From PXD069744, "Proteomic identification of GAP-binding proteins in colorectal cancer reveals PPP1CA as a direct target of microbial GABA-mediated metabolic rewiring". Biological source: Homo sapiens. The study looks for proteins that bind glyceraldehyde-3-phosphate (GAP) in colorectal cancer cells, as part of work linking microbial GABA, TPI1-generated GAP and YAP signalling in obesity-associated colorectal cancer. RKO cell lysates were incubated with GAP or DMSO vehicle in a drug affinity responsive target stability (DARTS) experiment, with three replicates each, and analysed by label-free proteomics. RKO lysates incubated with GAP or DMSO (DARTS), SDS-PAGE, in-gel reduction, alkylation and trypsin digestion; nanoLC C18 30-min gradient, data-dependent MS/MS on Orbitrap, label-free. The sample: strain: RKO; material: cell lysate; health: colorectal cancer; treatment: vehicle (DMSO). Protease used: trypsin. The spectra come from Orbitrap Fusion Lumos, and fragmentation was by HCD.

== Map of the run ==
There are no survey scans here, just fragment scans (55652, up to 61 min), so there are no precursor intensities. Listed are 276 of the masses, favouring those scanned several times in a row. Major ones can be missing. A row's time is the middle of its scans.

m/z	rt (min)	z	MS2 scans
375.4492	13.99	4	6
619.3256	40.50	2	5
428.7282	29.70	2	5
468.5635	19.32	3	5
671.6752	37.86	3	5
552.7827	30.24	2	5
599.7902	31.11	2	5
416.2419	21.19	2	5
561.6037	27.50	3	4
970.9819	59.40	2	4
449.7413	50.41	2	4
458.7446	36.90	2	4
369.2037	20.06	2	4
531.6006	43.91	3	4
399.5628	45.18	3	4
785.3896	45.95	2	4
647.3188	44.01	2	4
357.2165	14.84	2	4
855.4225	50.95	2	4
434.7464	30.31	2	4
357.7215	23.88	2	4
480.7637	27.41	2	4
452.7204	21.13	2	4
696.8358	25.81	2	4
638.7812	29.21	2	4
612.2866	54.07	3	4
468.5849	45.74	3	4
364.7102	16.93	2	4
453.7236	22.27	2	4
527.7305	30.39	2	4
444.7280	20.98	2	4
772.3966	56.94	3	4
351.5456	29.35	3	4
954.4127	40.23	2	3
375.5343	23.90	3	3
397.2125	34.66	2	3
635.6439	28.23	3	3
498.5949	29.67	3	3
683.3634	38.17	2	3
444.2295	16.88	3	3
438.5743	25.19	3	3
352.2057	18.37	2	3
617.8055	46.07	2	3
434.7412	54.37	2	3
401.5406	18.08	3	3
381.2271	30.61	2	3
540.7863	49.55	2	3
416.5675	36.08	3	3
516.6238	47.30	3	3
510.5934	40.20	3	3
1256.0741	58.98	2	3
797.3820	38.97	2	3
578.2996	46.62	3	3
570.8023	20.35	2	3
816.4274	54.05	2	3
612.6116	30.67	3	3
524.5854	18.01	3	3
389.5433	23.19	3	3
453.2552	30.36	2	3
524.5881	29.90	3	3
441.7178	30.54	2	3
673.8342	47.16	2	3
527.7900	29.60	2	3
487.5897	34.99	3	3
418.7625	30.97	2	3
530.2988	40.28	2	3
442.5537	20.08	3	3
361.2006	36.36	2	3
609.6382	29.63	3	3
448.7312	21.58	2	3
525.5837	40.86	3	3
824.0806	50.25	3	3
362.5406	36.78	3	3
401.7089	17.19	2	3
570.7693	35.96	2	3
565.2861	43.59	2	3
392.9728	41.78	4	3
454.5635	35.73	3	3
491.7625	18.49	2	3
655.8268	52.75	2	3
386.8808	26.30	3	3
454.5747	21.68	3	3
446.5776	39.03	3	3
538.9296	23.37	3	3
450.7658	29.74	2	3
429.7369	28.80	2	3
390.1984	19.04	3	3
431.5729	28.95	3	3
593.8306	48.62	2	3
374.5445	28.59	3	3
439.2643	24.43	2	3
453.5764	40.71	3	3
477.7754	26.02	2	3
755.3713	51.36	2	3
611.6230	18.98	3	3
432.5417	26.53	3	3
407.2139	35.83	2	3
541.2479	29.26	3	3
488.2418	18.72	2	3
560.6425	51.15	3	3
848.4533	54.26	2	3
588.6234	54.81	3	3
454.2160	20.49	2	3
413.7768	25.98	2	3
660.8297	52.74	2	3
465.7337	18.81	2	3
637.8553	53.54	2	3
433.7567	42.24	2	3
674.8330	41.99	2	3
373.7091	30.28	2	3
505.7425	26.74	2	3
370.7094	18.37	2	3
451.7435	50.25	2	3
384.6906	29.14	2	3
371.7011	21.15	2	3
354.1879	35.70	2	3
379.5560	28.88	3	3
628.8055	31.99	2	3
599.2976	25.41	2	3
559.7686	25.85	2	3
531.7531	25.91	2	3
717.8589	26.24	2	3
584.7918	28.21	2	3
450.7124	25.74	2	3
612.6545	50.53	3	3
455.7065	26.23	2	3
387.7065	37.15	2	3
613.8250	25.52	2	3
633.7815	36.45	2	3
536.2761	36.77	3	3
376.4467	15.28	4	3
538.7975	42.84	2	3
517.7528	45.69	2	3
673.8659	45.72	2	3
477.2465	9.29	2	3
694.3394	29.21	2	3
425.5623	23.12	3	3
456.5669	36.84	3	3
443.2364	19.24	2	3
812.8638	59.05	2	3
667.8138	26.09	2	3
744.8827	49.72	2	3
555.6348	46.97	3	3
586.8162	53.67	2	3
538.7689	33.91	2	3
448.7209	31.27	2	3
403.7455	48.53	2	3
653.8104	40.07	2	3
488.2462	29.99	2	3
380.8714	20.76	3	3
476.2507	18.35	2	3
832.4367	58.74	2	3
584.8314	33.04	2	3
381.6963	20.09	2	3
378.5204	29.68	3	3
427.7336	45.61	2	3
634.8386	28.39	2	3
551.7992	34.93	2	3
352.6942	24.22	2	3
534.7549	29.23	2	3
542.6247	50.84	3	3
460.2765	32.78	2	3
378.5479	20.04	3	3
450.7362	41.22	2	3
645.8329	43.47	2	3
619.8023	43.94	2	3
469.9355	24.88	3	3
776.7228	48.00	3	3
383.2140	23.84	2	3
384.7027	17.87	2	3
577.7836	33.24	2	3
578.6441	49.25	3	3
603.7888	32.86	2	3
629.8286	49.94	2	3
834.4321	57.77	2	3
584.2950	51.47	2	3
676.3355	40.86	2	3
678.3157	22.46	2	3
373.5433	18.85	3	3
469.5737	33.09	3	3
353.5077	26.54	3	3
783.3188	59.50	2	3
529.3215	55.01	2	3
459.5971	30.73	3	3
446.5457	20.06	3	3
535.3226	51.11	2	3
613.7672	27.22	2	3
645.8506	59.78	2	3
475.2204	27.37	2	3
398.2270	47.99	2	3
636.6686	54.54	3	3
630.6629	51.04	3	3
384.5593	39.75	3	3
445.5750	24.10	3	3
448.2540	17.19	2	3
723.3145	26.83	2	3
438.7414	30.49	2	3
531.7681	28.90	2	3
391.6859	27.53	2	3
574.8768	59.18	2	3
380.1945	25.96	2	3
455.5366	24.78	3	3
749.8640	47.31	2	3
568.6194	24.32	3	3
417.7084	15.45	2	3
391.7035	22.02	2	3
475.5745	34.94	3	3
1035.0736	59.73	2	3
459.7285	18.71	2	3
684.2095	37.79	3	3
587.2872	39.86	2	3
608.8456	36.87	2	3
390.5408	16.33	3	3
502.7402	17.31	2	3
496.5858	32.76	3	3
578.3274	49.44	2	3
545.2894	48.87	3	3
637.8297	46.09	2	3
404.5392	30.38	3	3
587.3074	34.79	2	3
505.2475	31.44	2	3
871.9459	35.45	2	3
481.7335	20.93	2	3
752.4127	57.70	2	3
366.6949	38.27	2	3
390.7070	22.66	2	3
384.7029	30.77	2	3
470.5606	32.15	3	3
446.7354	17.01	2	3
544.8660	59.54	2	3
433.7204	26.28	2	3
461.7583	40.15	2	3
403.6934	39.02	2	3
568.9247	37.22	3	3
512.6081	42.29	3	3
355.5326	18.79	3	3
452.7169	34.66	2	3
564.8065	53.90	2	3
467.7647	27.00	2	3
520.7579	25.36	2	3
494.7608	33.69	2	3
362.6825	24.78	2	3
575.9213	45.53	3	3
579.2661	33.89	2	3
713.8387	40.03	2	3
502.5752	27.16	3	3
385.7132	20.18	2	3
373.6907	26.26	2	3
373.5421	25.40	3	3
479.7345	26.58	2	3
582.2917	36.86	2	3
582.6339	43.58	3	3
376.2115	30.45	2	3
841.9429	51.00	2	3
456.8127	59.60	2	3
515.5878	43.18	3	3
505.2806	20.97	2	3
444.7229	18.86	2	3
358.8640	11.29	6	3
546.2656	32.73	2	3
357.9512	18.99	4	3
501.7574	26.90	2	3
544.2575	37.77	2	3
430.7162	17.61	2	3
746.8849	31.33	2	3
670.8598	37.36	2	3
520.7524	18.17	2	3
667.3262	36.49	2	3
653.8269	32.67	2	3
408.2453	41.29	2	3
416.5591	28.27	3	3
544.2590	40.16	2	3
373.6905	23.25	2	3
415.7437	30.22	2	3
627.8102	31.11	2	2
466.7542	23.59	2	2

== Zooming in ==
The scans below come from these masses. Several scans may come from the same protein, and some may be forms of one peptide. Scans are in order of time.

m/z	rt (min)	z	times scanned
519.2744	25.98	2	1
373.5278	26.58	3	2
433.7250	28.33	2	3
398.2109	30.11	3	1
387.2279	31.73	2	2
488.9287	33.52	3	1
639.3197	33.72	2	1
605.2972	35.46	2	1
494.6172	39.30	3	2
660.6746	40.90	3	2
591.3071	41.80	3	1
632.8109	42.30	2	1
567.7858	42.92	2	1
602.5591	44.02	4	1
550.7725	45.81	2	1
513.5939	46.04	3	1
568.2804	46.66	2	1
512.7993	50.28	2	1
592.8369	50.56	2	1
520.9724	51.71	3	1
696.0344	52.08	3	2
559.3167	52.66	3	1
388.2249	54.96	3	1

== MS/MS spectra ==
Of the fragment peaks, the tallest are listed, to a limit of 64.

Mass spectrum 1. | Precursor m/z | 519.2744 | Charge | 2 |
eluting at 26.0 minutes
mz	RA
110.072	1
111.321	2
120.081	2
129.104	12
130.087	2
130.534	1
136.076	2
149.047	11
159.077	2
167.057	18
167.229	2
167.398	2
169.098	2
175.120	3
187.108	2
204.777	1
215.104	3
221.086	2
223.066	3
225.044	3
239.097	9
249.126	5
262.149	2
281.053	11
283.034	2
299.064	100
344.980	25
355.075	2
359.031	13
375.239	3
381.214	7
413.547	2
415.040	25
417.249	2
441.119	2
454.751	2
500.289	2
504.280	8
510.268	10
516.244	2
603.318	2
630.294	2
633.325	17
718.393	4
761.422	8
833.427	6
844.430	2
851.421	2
Top candidate: EFKEEISR
Certainty: high, 90%
Marked peaks:
  633.325 y5
  510.268 precursor-H2O^2+
  761.422 y6
  504.280 y4
  381.214 y6^2+
  249.126 a2
  175.120 y1
  375.239 y3
  454.751 y7^2+
  120.081 F immonium
  516.244 b4-H2O
  262.149 y2

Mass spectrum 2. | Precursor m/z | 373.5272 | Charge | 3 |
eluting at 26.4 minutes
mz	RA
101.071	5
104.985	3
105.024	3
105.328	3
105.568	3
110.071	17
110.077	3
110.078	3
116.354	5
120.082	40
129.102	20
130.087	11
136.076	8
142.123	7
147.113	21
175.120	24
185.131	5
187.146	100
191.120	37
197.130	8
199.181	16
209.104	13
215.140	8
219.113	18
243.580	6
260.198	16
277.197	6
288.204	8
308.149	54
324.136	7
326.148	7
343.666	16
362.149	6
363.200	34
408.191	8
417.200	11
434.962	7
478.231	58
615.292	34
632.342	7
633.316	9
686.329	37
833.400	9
Top candidate: TIAFAHDSTR
Certainty: very high, 99%
Marked peaks:
  187.146 a2
  478.231 y4
  308.149 y5^2+
  120.082 F immonium
  686.329 y6
  191.120 internal AF-CO
  363.200 y3
  615.292 y5
  175.120 y1
  219.113 internal AF
  110.071 H immonium
  343.666 y6^2+
  209.104 internal AH
  417.200 y7^2+
  833.400 y7
  215.140 b2
  408.191 y7-H2O^2+
  197.130 b2-H2O
  185.131 internal IA

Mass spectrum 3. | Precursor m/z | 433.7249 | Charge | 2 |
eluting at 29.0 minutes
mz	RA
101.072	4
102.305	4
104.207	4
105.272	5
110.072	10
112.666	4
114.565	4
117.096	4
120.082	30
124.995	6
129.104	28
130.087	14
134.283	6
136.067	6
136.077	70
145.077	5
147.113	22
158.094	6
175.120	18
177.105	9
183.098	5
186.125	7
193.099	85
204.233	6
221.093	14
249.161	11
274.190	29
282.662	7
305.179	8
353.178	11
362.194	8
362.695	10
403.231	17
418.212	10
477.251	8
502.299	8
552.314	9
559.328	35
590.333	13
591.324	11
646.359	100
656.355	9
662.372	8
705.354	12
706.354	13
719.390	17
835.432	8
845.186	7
Top candidate: GYSGVEVR
Certainty: very high, 99%
Marked peaks:
  646.359 y6
  193.099 a2
  136.077 Y immonium
  559.328 y5
  274.190 y2
  175.120 y1
  403.231 y3
  221.093 b2
  502.299 y4
  158.094 y1-NH3

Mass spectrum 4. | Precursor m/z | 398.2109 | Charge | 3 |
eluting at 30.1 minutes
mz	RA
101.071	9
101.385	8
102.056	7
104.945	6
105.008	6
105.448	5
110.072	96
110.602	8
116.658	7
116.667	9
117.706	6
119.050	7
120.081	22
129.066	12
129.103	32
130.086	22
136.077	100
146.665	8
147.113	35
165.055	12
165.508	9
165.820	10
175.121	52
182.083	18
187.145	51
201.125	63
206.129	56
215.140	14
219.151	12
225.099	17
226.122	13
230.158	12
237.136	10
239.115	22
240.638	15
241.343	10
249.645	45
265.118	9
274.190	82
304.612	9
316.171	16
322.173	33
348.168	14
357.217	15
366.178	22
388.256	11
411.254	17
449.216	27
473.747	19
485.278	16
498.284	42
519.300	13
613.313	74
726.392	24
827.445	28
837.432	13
Top candidate: DLHTLDSHVR
Certainty: very high, 99%
Marked peaks:
  110.072 H immonium
  274.190 y2
  613.313 y5
  201.125 a2
  206.129 y3^2+
  175.121 y1
  187.145 internal TL-CO
  249.645 y4^2+
  498.284 y4
  322.173 y8^3+
  827.445 y7
  449.216 b4-H2O
  726.392 y6
  239.115 internal HT
  366.178 b3
  473.747 y8-H2O^2+
  225.099 internal SH
  411.254 y3
  240.638 y4-H2O^2+
  348.168 b3-H2O
  215.140 internal TL
  237.136 internal HV

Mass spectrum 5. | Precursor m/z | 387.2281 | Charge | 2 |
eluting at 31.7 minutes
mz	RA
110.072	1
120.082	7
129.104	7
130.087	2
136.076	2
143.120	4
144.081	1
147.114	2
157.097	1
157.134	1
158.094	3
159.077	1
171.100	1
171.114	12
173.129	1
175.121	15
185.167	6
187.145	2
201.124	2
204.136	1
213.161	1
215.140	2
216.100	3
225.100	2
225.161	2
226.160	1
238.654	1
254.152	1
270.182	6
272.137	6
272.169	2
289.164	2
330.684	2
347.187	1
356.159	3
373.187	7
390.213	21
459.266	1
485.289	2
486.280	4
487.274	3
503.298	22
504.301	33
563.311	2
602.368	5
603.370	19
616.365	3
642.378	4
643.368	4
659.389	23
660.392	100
Top candidate: TLRGGGGR
Certainty: high, 85%
Other possibilities: another sequence or form (very low, 15%)
Marked peaks:
  175.121 y1
  272.137 y3-NH3
  158.094 y1-NH3
  187.145 a2
  289.164 y3
  485.289 b5
  215.140 b2

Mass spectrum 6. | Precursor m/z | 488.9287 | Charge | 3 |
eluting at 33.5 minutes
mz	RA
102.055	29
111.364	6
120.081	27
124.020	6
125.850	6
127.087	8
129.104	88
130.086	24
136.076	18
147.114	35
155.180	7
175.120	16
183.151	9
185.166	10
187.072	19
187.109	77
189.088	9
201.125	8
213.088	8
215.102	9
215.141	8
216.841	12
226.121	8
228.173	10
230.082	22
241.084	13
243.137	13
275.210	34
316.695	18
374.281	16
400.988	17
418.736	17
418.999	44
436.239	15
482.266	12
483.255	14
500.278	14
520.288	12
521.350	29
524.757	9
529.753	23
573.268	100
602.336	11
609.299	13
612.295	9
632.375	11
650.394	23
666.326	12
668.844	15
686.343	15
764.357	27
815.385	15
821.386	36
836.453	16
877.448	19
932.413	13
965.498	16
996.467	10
Top candidate: KLEEEGEQ(deam)FVKK
Certainty: very high, 99%
Marked peaks:
  129.104 y1-H2O
  147.114 y1
  275.210 y2
  521.350 y4
  102.055 E immonium
  120.081 F immonium
  130.086 y1-NH3
  650.394 y5
  418.736 y7^2+
  836.453 y7
  374.281 y3
  965.498 y8
  686.343 b6
  668.844 y11^2+
  815.385 b7
  483.255 y8^2+
  500.278 b4
  482.266 b4-H2O
  612.295 y10^2+

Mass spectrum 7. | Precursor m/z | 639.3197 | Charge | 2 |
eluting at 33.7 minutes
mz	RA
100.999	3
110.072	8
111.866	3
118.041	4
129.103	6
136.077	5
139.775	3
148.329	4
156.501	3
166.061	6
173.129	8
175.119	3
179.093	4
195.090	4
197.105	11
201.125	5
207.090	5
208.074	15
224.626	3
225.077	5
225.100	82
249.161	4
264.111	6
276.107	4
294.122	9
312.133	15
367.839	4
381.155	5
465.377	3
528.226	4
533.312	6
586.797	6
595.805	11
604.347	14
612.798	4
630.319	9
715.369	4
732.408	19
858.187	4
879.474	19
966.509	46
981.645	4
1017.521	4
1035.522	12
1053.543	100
Top candidate: SHSSFQASLTGR
Certainty: very high, 99%
Marked peaks:
  1053.543 y10
  225.100 b2
  966.509 y9
  732.408 y7
  879.474 y8
  312.133 b3
  604.347 y6
  1035.522 y10-H2O
  595.805 y11^2+
  197.105 a2
  630.319 precursor-H2O^2+
  294.122 b3-H2O
  173.129 internal SL-CO
  110.072 H immonium
  533.312 y5
  586.797 y11-H2O^2+
  207.090 b2-H2O
  201.125 internal SL
  381.155 b4-H2O
  528.226 b5-H2O
  175.119 y1

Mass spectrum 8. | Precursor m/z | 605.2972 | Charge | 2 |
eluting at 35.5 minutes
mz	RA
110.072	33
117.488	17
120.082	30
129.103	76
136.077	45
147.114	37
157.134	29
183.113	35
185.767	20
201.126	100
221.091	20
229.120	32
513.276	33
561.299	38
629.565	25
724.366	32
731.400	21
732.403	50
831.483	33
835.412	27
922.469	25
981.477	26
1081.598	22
Top candidate: unassigned

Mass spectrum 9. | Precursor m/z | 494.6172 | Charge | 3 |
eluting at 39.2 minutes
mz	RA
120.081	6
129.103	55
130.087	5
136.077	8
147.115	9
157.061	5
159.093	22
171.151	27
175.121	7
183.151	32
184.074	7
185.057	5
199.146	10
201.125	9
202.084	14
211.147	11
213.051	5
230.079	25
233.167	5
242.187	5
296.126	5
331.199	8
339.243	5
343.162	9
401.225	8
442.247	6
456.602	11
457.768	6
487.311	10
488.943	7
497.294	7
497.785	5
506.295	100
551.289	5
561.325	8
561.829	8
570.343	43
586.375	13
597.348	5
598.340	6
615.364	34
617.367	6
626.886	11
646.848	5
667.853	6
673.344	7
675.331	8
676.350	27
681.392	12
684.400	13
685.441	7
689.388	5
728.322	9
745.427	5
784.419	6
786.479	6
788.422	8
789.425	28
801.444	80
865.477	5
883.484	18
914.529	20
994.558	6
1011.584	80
Top candidate: NDIKPIWQRPSK
Certainty: very high, 99%
Marked peaks:
  506.295 y8^2+
  801.444 y6
  1011.584 y8
  129.103 y1-H2O
  570.343 y9^2+
  615.364 y5
  183.151 internal PI-CO
  230.079 b2
  159.093 W immonium
  914.529 y7
  202.084 a2
  684.400 y11^2+
  681.392 internal PIWQR
  626.886 y10^2+
  456.602 y11^3+
  211.147 internal PI
  343.162 b3
  147.115 y1
  561.829 y9-NH3^2+
  331.199 y3
  401.225 y6^2+
  497.294 y8-H2O^2+
  488.943 precursor-NH3^3+
  784.419 y6-NH3
  598.340 y5-NH3
  994.558 y8-NH3
  457.768 y7^2+
  339.243 internal IKP
  597.348 y5-H2O
  551.289 b5-NH3
  130.087 y1-NH3
  497.785 y8-NH3^2+
  242.187 internal IK
  213.051 b2-NH3

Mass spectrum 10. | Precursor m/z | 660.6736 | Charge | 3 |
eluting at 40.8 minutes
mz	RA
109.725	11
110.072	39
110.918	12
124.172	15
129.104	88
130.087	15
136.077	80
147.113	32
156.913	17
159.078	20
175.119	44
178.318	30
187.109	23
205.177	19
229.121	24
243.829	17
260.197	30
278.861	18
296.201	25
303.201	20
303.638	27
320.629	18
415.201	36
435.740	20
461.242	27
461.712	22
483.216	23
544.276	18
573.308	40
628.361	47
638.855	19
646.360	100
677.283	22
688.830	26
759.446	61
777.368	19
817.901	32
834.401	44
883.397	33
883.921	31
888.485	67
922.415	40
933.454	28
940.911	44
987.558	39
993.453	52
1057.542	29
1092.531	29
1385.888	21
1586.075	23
Top candidate: KLENC(cam)NYAVELGKN(deam)QAK
Certainty: moderate, 80%
Other possibilities: KLENC(cam)NYAVELGKNQ(deam)AK (very low, 15%)
Marked peaks for the first candidate:
  646.360 y6
  129.104 y1-H2O
  136.077 Y immonium
  888.485 y8
  759.446 y7
  993.453 b8
  922.415 b7
  987.558 y9
  817.901 b14^2+
  147.113 y1
  1092.531 b9
  461.242 y4
  461.712 b7^2+
  435.740 y8-H2O^2+
  130.087 y1-NH3

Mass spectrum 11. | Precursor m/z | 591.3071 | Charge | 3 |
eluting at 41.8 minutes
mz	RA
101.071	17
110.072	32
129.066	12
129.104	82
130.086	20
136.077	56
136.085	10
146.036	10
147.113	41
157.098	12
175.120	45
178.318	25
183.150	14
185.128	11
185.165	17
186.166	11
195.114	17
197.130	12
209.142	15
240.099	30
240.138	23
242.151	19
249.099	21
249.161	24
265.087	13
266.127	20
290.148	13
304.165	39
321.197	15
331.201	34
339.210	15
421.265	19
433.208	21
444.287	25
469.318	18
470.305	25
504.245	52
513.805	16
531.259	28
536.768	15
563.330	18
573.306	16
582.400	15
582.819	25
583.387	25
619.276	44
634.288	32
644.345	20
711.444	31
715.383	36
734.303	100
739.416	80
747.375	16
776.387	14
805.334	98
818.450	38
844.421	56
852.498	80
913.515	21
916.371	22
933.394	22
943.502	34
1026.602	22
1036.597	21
Top candidate: KIQVLQ(deam)QQADDAEER
Certainty: low, 45%
Other possibilities: KIQ(deam)VLQQQADDAEER (low, 40%); KIQVLQQQADDAEER as its M+1 isotope (very low, 5%)
Marked peaks for the first candidate:
  734.303 y6
  805.334 y7
  504.245 y4
  175.120 y1
  619.276 y5
  304.165 y2
  711.444 b6
  933.394 y8
  916.371 y8-NH3
  433.208 y3
  469.318 b4
  101.071 Q immonium
  582.400 b5

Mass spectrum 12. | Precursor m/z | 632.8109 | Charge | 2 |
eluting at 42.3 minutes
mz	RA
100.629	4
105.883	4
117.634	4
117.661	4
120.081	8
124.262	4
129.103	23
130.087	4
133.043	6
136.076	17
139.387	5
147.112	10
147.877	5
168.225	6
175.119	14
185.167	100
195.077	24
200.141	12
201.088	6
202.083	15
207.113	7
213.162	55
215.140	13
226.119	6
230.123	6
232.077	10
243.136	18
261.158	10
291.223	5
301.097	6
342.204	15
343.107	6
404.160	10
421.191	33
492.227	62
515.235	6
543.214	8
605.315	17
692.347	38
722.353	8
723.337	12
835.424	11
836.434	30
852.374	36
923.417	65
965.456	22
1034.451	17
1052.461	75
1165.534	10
Top candidate: VLEAC(cam)SIAC(cam)NK
Certainty: very high, 99%
Marked peaks:
  185.167 a2
  1052.461 y9
  923.417 y8
  492.227 y4
  213.162 b2
  692.347 y6
  852.374 y7
  421.191 y3
  129.103 y1-H2O
  243.136 internal LE
  1034.451 y9-H2O
  605.315 y5
  342.204 b3
  215.140 internal LE-CO
  261.158 y2
  1165.534 y10
  232.077 internal AC(cam)
  147.112 y1
  404.160 y3-NH3
  201.088 internal EA
  133.043 C(cam) immonium
  130.087 y1-NH3

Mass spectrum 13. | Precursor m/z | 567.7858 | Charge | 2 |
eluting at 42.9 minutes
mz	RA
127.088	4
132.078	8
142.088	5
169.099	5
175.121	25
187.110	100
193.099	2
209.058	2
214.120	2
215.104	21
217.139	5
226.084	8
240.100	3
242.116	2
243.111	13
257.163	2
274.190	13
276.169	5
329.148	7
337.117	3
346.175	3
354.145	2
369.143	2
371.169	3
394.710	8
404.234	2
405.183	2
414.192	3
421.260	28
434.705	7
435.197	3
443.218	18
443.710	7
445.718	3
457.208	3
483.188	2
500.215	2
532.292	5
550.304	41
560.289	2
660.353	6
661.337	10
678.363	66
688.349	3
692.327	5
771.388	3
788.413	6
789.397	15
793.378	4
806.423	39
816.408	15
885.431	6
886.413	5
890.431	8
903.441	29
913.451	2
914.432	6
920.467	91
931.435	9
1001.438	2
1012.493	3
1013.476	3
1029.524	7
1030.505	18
Top candidate: DVNQQEFVR
Certainty: very high, 99%
Marked peaks:
  187.110 a2
  920.467 y7
  678.363 y5
  550.304 y4
  806.423 y6
  903.441 y7-NH3
  421.260 y3
  175.121 y1
  215.104 b2
  789.397 y6-NH3
  274.190 y2
  243.111 internal NQ
  661.337 y5-NH3
  394.710 y6-H2O^2+
  329.148 b3
  788.413 y6-H2O
  660.353 y5-H2O
  532.292 y4-H2O
  457.208 b4
  371.169 internal NQQ
  405.183 internal QEF
  500.215 internal NQQE
  257.163 y2-NH3
  404.234 y3-NH3
  214.120 internal VN

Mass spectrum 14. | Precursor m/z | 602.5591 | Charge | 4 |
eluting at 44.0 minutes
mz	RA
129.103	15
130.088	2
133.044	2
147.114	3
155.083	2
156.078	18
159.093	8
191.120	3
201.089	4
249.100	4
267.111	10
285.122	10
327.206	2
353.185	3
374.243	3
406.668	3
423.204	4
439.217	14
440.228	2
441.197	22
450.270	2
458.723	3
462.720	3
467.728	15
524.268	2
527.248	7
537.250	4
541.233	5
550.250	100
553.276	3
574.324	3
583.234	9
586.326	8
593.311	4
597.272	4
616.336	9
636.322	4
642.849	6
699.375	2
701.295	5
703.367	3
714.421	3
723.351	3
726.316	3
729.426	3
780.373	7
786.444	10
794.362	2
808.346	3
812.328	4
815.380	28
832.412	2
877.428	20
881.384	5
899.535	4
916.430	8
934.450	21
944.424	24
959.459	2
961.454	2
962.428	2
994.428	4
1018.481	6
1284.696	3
Top candidate: none found

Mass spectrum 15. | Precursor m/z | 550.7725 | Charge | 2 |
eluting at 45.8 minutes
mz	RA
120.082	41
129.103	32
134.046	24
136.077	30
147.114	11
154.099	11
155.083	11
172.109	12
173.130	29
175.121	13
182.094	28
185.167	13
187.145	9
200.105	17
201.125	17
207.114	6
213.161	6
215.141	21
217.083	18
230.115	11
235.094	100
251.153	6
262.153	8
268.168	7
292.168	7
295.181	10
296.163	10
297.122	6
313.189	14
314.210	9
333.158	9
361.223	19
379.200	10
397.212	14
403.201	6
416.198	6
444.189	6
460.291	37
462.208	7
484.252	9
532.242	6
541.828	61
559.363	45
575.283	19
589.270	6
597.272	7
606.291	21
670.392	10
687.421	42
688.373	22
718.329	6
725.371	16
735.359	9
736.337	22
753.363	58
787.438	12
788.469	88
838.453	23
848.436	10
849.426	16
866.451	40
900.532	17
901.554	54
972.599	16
Top candidate: KYEQGFITD
Certainty: very high, 99%
Marked peaks:
  235.094 y2
  753.363 b6
  120.082 F immonium
  866.451 b7
  136.077 Y immonium
  134.046 y1
  838.453 a7
  736.337 b6-NH3
  606.291 b5
  217.083 y2-H2O
  849.426 b7-NH3
  725.371 a6
  848.436 b7-H2O
  735.359 b6-H2O
  484.252 b8^2+
  333.158 internal QGF
  292.168 b2
  589.270 b5-NH3
  403.201 b3-H2O
  532.242 b4-NH3

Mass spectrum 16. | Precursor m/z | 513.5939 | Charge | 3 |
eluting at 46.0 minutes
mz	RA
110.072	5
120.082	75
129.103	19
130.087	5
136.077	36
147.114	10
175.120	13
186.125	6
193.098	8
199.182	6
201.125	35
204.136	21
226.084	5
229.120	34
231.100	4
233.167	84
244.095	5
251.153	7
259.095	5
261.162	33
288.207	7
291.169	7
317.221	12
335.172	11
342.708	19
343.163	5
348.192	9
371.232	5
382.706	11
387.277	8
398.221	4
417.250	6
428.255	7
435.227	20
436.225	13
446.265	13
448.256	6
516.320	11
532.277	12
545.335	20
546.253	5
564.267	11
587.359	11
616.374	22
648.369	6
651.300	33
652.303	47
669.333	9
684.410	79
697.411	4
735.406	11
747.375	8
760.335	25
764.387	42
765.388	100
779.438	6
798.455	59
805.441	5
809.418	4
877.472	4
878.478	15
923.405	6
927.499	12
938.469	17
Top candidate: KLENC(cam)N(deam)YAVELGK
Certainty: moderate, 70%
Other possibilities: KIENC(cam)N(deam)YAVELGK (very low, 15%); KIEN(deam)C(cam)NYAVELGK (very low, 10%)
Marked peaks for the first candidate:
  136.077 Y immonium
  760.335 b6
  616.374 y6
  204.136 y2
  545.335 y5
  129.103 y1-H2O
  446.265 y4
  317.221 y3
  147.114 y1
  428.255 y4-H2O
  923.405 b7
  186.125 y2-H2O
  779.438 y7
  371.232 b3
  130.087 y1-NH3

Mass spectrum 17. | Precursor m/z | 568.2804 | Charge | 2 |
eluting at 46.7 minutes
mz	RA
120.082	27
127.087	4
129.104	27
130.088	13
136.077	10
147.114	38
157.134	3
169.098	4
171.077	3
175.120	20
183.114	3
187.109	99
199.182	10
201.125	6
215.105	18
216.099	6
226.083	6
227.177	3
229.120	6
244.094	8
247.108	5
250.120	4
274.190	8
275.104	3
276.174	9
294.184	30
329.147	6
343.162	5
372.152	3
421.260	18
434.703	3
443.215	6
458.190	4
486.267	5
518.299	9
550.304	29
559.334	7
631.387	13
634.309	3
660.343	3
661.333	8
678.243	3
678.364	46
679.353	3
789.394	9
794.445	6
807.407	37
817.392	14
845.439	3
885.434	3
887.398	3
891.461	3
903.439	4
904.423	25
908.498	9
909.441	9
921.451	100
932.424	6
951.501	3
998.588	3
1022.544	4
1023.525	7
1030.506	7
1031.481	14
Against scan 13, this peptide measures about 0.99 Da heavier. Shared peaks include that scan's b2, b3, y1, y2, y3, y4 and y5. Moved by the same mass: scan 13's b4 to 458.190, y6 to 807.407, y7 to 921.451.
Top candidate: DVNQ(deam)QEFVR
Certainty: very high, 99%
Marked peaks:
  921.451 y7
  187.109 a2
  678.364 y5
  807.407 y6
  550.304 y4
  120.082 F immonium
  904.423 y7-NH3
  175.120 y1
  421.260 y3
  215.105 b2
  789.394 y6-H2O
  244.094 internal NQ(deam)
  274.190 y2
  661.333 y5-NH3
  216.099 internal NQ(deam)-CO
  329.147 b3
  343.162 internal VNQ(deam)
  458.190 b4
  903.439 y7-H2O
  372.152 internal NQ(deam)Q

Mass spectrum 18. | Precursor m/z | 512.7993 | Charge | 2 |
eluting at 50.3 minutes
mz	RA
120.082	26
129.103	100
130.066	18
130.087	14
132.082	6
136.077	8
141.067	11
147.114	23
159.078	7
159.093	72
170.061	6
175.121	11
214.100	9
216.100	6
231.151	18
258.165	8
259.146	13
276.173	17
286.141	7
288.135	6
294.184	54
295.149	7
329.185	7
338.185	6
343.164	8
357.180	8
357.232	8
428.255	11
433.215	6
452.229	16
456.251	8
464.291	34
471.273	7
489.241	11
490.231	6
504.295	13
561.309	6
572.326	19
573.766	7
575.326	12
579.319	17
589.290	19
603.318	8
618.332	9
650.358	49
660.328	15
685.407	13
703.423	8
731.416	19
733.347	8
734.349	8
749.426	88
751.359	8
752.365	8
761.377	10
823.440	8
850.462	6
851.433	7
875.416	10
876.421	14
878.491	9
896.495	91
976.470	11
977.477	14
Top candidate: KFVADGIFK
Certainty: very high, 99%
Marked peaks:
  129.103 y1-H2O
  896.495 y8
  749.426 y7
  294.184 y2
  650.358 y6
  464.291 y4
  120.082 F immonium
  147.114 y1
  731.416 b7
  276.173 b2
  579.319 y5
  130.087 y1-NH3
  259.146 b2-NH3
  878.491 b8
  618.332 b6
  357.180 internal ADGI
  703.423 a7
  258.165 b2-H2O
  343.164 internal VADG
  357.232 b3-H2O
  286.141 internal VAD
  433.215 internal FVAD
  561.309 b5
Probable co-eluting peptide: ADWWTNTAHYNR/3 at m/z 512.24, with y1 175.121, y3 452.229, y4 589.290, y5 660.328, y6 761.377, y7 875.416, y8 976.470

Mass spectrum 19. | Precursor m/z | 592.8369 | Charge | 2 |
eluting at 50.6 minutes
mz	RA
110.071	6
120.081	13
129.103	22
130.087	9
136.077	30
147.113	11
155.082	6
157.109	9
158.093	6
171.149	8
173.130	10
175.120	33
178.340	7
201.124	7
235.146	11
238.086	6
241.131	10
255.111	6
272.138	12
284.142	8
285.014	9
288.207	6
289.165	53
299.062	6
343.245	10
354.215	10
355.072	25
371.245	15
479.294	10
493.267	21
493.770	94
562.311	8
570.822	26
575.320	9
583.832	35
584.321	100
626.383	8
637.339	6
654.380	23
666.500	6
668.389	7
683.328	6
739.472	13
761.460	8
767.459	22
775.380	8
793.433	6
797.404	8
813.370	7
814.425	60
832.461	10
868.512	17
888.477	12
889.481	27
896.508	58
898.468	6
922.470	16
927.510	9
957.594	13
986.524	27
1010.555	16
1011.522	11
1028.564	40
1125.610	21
Top candidate: RTIPWLENR
Certainty: very high, 99%
Marked peaks:
  584.321 precursor-NH3^2+
  814.425 y6
  896.508 b7
  289.165 y2
  1028.564 y8
  583.832 precursor-H2O^2+
  175.120 y1
  654.380 b5
  767.459 b6
  868.512 a7
  1010.555 b8
  371.245 b3
  739.472 a6
  272.138 y2-NH3
  1011.522 y8-NH3
  343.245 a3
  241.131 b2-NH3
  354.215 b3-NH3
  157.109 y1-H2O
  927.510 y7
  797.404 y6-NH3
  626.383 a5
  284.142 internal PW
  158.093 y1-NH3

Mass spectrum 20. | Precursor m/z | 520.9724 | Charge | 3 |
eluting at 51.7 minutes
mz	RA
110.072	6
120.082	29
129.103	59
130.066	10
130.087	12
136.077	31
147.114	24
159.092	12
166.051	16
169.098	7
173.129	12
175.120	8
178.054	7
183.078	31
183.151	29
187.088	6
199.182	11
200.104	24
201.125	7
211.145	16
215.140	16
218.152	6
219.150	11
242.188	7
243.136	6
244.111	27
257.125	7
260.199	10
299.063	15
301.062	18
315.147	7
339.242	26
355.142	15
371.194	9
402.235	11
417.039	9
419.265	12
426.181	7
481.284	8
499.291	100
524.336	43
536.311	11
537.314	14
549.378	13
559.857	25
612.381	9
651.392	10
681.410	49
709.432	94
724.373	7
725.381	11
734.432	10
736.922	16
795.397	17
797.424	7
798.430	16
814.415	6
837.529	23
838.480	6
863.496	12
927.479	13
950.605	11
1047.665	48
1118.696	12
Top candidate: AQGWAPLKPLPPSAK
Certainty: very high, 99%
Marked peaks:
  499.291 y5
  709.432 y7
  129.103 y1-H2O
  681.410 y13^2+
  1047.665 y10
  524.336 y10^2+
  183.078 b2-NH3
  183.151 internal PL-CO
  244.111 internal GW
  339.242 internal PLK
  559.857 y11^2+
  147.114 y1
  200.104 b2
  837.529 y8
  211.145 internal PL
  736.922 y14-NH3^2+
  549.378 internal PLKPL
  419.265 y8^2+
  159.092 W immonium
  1118.696 y11
  130.087 y1-NH3
  950.605 y9
  402.235 y4
  612.381 y6
  481.284 y5-H2O
  169.098 internal AP
  242.188 internal LK
  315.147 internal GWA
  201.125 y2-NH3
  426.181 b4-NH3
  724.373 b7
  257.125 b3
  218.152 y2

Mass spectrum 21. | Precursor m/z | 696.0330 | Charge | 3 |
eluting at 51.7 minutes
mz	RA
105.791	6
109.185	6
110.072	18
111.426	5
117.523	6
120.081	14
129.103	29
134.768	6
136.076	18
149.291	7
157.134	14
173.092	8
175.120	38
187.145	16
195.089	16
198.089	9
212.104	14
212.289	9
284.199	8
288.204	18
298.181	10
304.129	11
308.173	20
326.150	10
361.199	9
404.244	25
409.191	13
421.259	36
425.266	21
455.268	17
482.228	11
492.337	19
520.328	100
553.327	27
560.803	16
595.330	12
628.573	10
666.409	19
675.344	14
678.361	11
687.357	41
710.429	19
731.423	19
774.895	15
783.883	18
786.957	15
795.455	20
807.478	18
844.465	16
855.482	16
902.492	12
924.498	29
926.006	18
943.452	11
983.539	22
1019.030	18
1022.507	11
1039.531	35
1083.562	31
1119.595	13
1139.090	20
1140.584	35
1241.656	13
Top candidate: HGLLVPNNTTDQ(deam)ELQHIR
Certainty: very high, 99%
Marked peaks:
  520.328 b5
  175.120 y1
  421.259 b4
  1140.584 y9
  1039.531 y8
  924.498 y7
  553.327 y4
  425.266 y3
  795.455 y6
  308.173 b3
  666.409 y5
  731.423 b7
  110.072 H immonium
  783.883 y13^2+
  288.204 y2
  195.089 b2
  212.104 internal PN
  1022.507 y8-NH3
  326.150 internal PNN
  284.199 internal GLL

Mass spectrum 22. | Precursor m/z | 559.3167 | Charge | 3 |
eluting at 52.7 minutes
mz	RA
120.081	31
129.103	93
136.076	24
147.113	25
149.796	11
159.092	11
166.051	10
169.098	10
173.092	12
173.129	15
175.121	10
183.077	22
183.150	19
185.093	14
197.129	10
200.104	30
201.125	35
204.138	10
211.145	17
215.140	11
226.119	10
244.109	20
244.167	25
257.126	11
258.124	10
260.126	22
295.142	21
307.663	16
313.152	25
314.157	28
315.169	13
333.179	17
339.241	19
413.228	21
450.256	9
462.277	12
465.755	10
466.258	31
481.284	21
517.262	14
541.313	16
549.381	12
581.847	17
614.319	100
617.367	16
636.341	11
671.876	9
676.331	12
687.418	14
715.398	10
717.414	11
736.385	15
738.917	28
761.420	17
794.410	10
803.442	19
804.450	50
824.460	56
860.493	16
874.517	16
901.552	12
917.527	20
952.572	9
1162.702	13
Compared with scan 20, this peptide measures about 115.03 Da heavier. Shared peaks include that scan's b2 and b3. Moved by the same mass: that scan's y2 to 333.179 (y3 here), y4 to 517.262 (y5 here), y5 to 614.319 (y6 here), y7 to 824.460 (y8 here), y10 to 1162.702 (y11 here).
Top candidate: AQGWAPLKPLPPSAKD
Certainty: very high, 99%
Marked peaks:
  614.319 y6
  824.460 y8
  466.258 b9-H2O^2+
  200.104 b2
  738.917 y14^2+
  183.077 b2-NH3
  339.241 internal PLK
  581.847 y11^2+
  333.179 y3
  307.663 y6^2+
  617.367 y12^2+
  517.262 y5
  315.169 y3-H2O
  1162.702 y11
  549.381 internal PLKPL
  257.126 b3
  159.092 W immonium

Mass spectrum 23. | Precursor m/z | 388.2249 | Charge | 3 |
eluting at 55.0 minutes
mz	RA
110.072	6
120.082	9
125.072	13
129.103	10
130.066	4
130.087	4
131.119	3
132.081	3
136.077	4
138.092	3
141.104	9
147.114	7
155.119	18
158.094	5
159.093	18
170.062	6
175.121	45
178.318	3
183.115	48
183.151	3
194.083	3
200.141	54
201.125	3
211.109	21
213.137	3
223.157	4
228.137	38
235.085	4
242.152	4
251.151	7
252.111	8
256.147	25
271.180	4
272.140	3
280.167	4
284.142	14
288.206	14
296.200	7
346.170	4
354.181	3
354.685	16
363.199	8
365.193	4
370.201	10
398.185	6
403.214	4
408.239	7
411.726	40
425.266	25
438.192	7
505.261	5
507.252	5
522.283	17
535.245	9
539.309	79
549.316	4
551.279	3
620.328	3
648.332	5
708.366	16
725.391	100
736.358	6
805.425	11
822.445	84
Top candidate: LNIPWNHIR
Certainty: very high, 99%
Marked peaks:
  725.391 y5
  822.445 y6
  539.309 y4
  200.141 a2
  175.121 y1
  411.726 y6^2+
  228.137 b2
  425.266 y3
  256.147 internal PW-CO
  211.109 b2-NH3
  159.093 W immonium
  522.283 y4-NH3
  708.366 y5-NH3
  354.685 y5-NH3^2+
  284.142 internal PW
  288.206 y2
  805.425 y6-NH3
  535.245 internal PWNH
  363.199 y5^2+
  252.111 internal NH
  408.239 y3-NH3
  438.192 internal WNH
  251.151 internal HI
  110.072 H immonium
  398.185 internal PWN
  648.332 internal PWNHI
  158.094 y1-NH3
  271.180 y2-NH3
  223.157 internal HI-CO
  403.214 y6-NH3^2+
  213.137 y3^2+
  551.279 internal WNHI

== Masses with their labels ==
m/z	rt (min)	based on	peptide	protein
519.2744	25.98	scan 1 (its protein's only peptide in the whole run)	EFKEEISR	UBQLN4 (rests on one peptide)
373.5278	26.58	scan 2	TIAFAHDSTR	PUM3
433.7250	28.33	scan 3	GYSGVEVR	RPS3
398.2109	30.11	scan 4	DLHTLDSHVR	UBR4
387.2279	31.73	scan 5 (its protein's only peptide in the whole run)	TLRGGGGR	CHMP4A (rests on one peptide)
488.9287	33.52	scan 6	KLEEEGEQ(deam)FVKK	SCP2
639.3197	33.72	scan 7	SHSSFQASLTGR	TMEM214
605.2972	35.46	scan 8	unknown	-
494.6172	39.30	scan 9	NDIKPIWQRPSK	HSP90B1
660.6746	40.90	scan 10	KLENC(cam)NYAVELGKN(deam)QAK (site uncertain)	LCP1
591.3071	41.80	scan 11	KIQVLQ(deam)QQADDAEER (modification uncertain)	TPM3 (or a close relative)
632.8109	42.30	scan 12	VLEAC(cam)SIAC(cam)NK	SHMT1
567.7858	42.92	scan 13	DVNQQEFVR	RPS19
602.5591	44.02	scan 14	unknown	-
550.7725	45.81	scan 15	KYEQGFITD	IMPDH2
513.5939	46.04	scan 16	KLENC(cam)N(deam)YAVELGK (site uncertain)	LCP1 (or a close relative)
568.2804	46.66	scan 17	DVNQ(deam)QEFVR	RPS19
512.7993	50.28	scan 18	KFVADGIFK	RPS3
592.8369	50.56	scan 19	RTIPWLENR	ACTN1 (or a close relative)
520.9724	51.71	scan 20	AQGWAPLKPLPPSAK	CPNE1
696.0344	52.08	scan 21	HGLLVPNNTTDQ(deam)ELQHIR	EIF6
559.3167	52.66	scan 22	AQGWAPLKPLPPSAKD	CPNE1
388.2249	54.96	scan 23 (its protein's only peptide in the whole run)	LNIPWNHIR	AASDHPPT (rests on one peptide)

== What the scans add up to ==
- Scans 3 and 18: 2 peptides of Small ribosomal subunit protein uS3 (RPS3, P23396). These scans cover residues 10-18 and 33-40 of its 243 residues.
- Scans 10 and 16: 2 peptides of Plastin-2 (LCP1, P13796). These scans cover residues 456-472 of its 627 residues. 1 of the peptides could also come from a close relative.
- Scans 20 and 22: 2 peptides of Copine-1 (CPNE1, Q99829). These scans cover residues 515-530 of its 537 residues.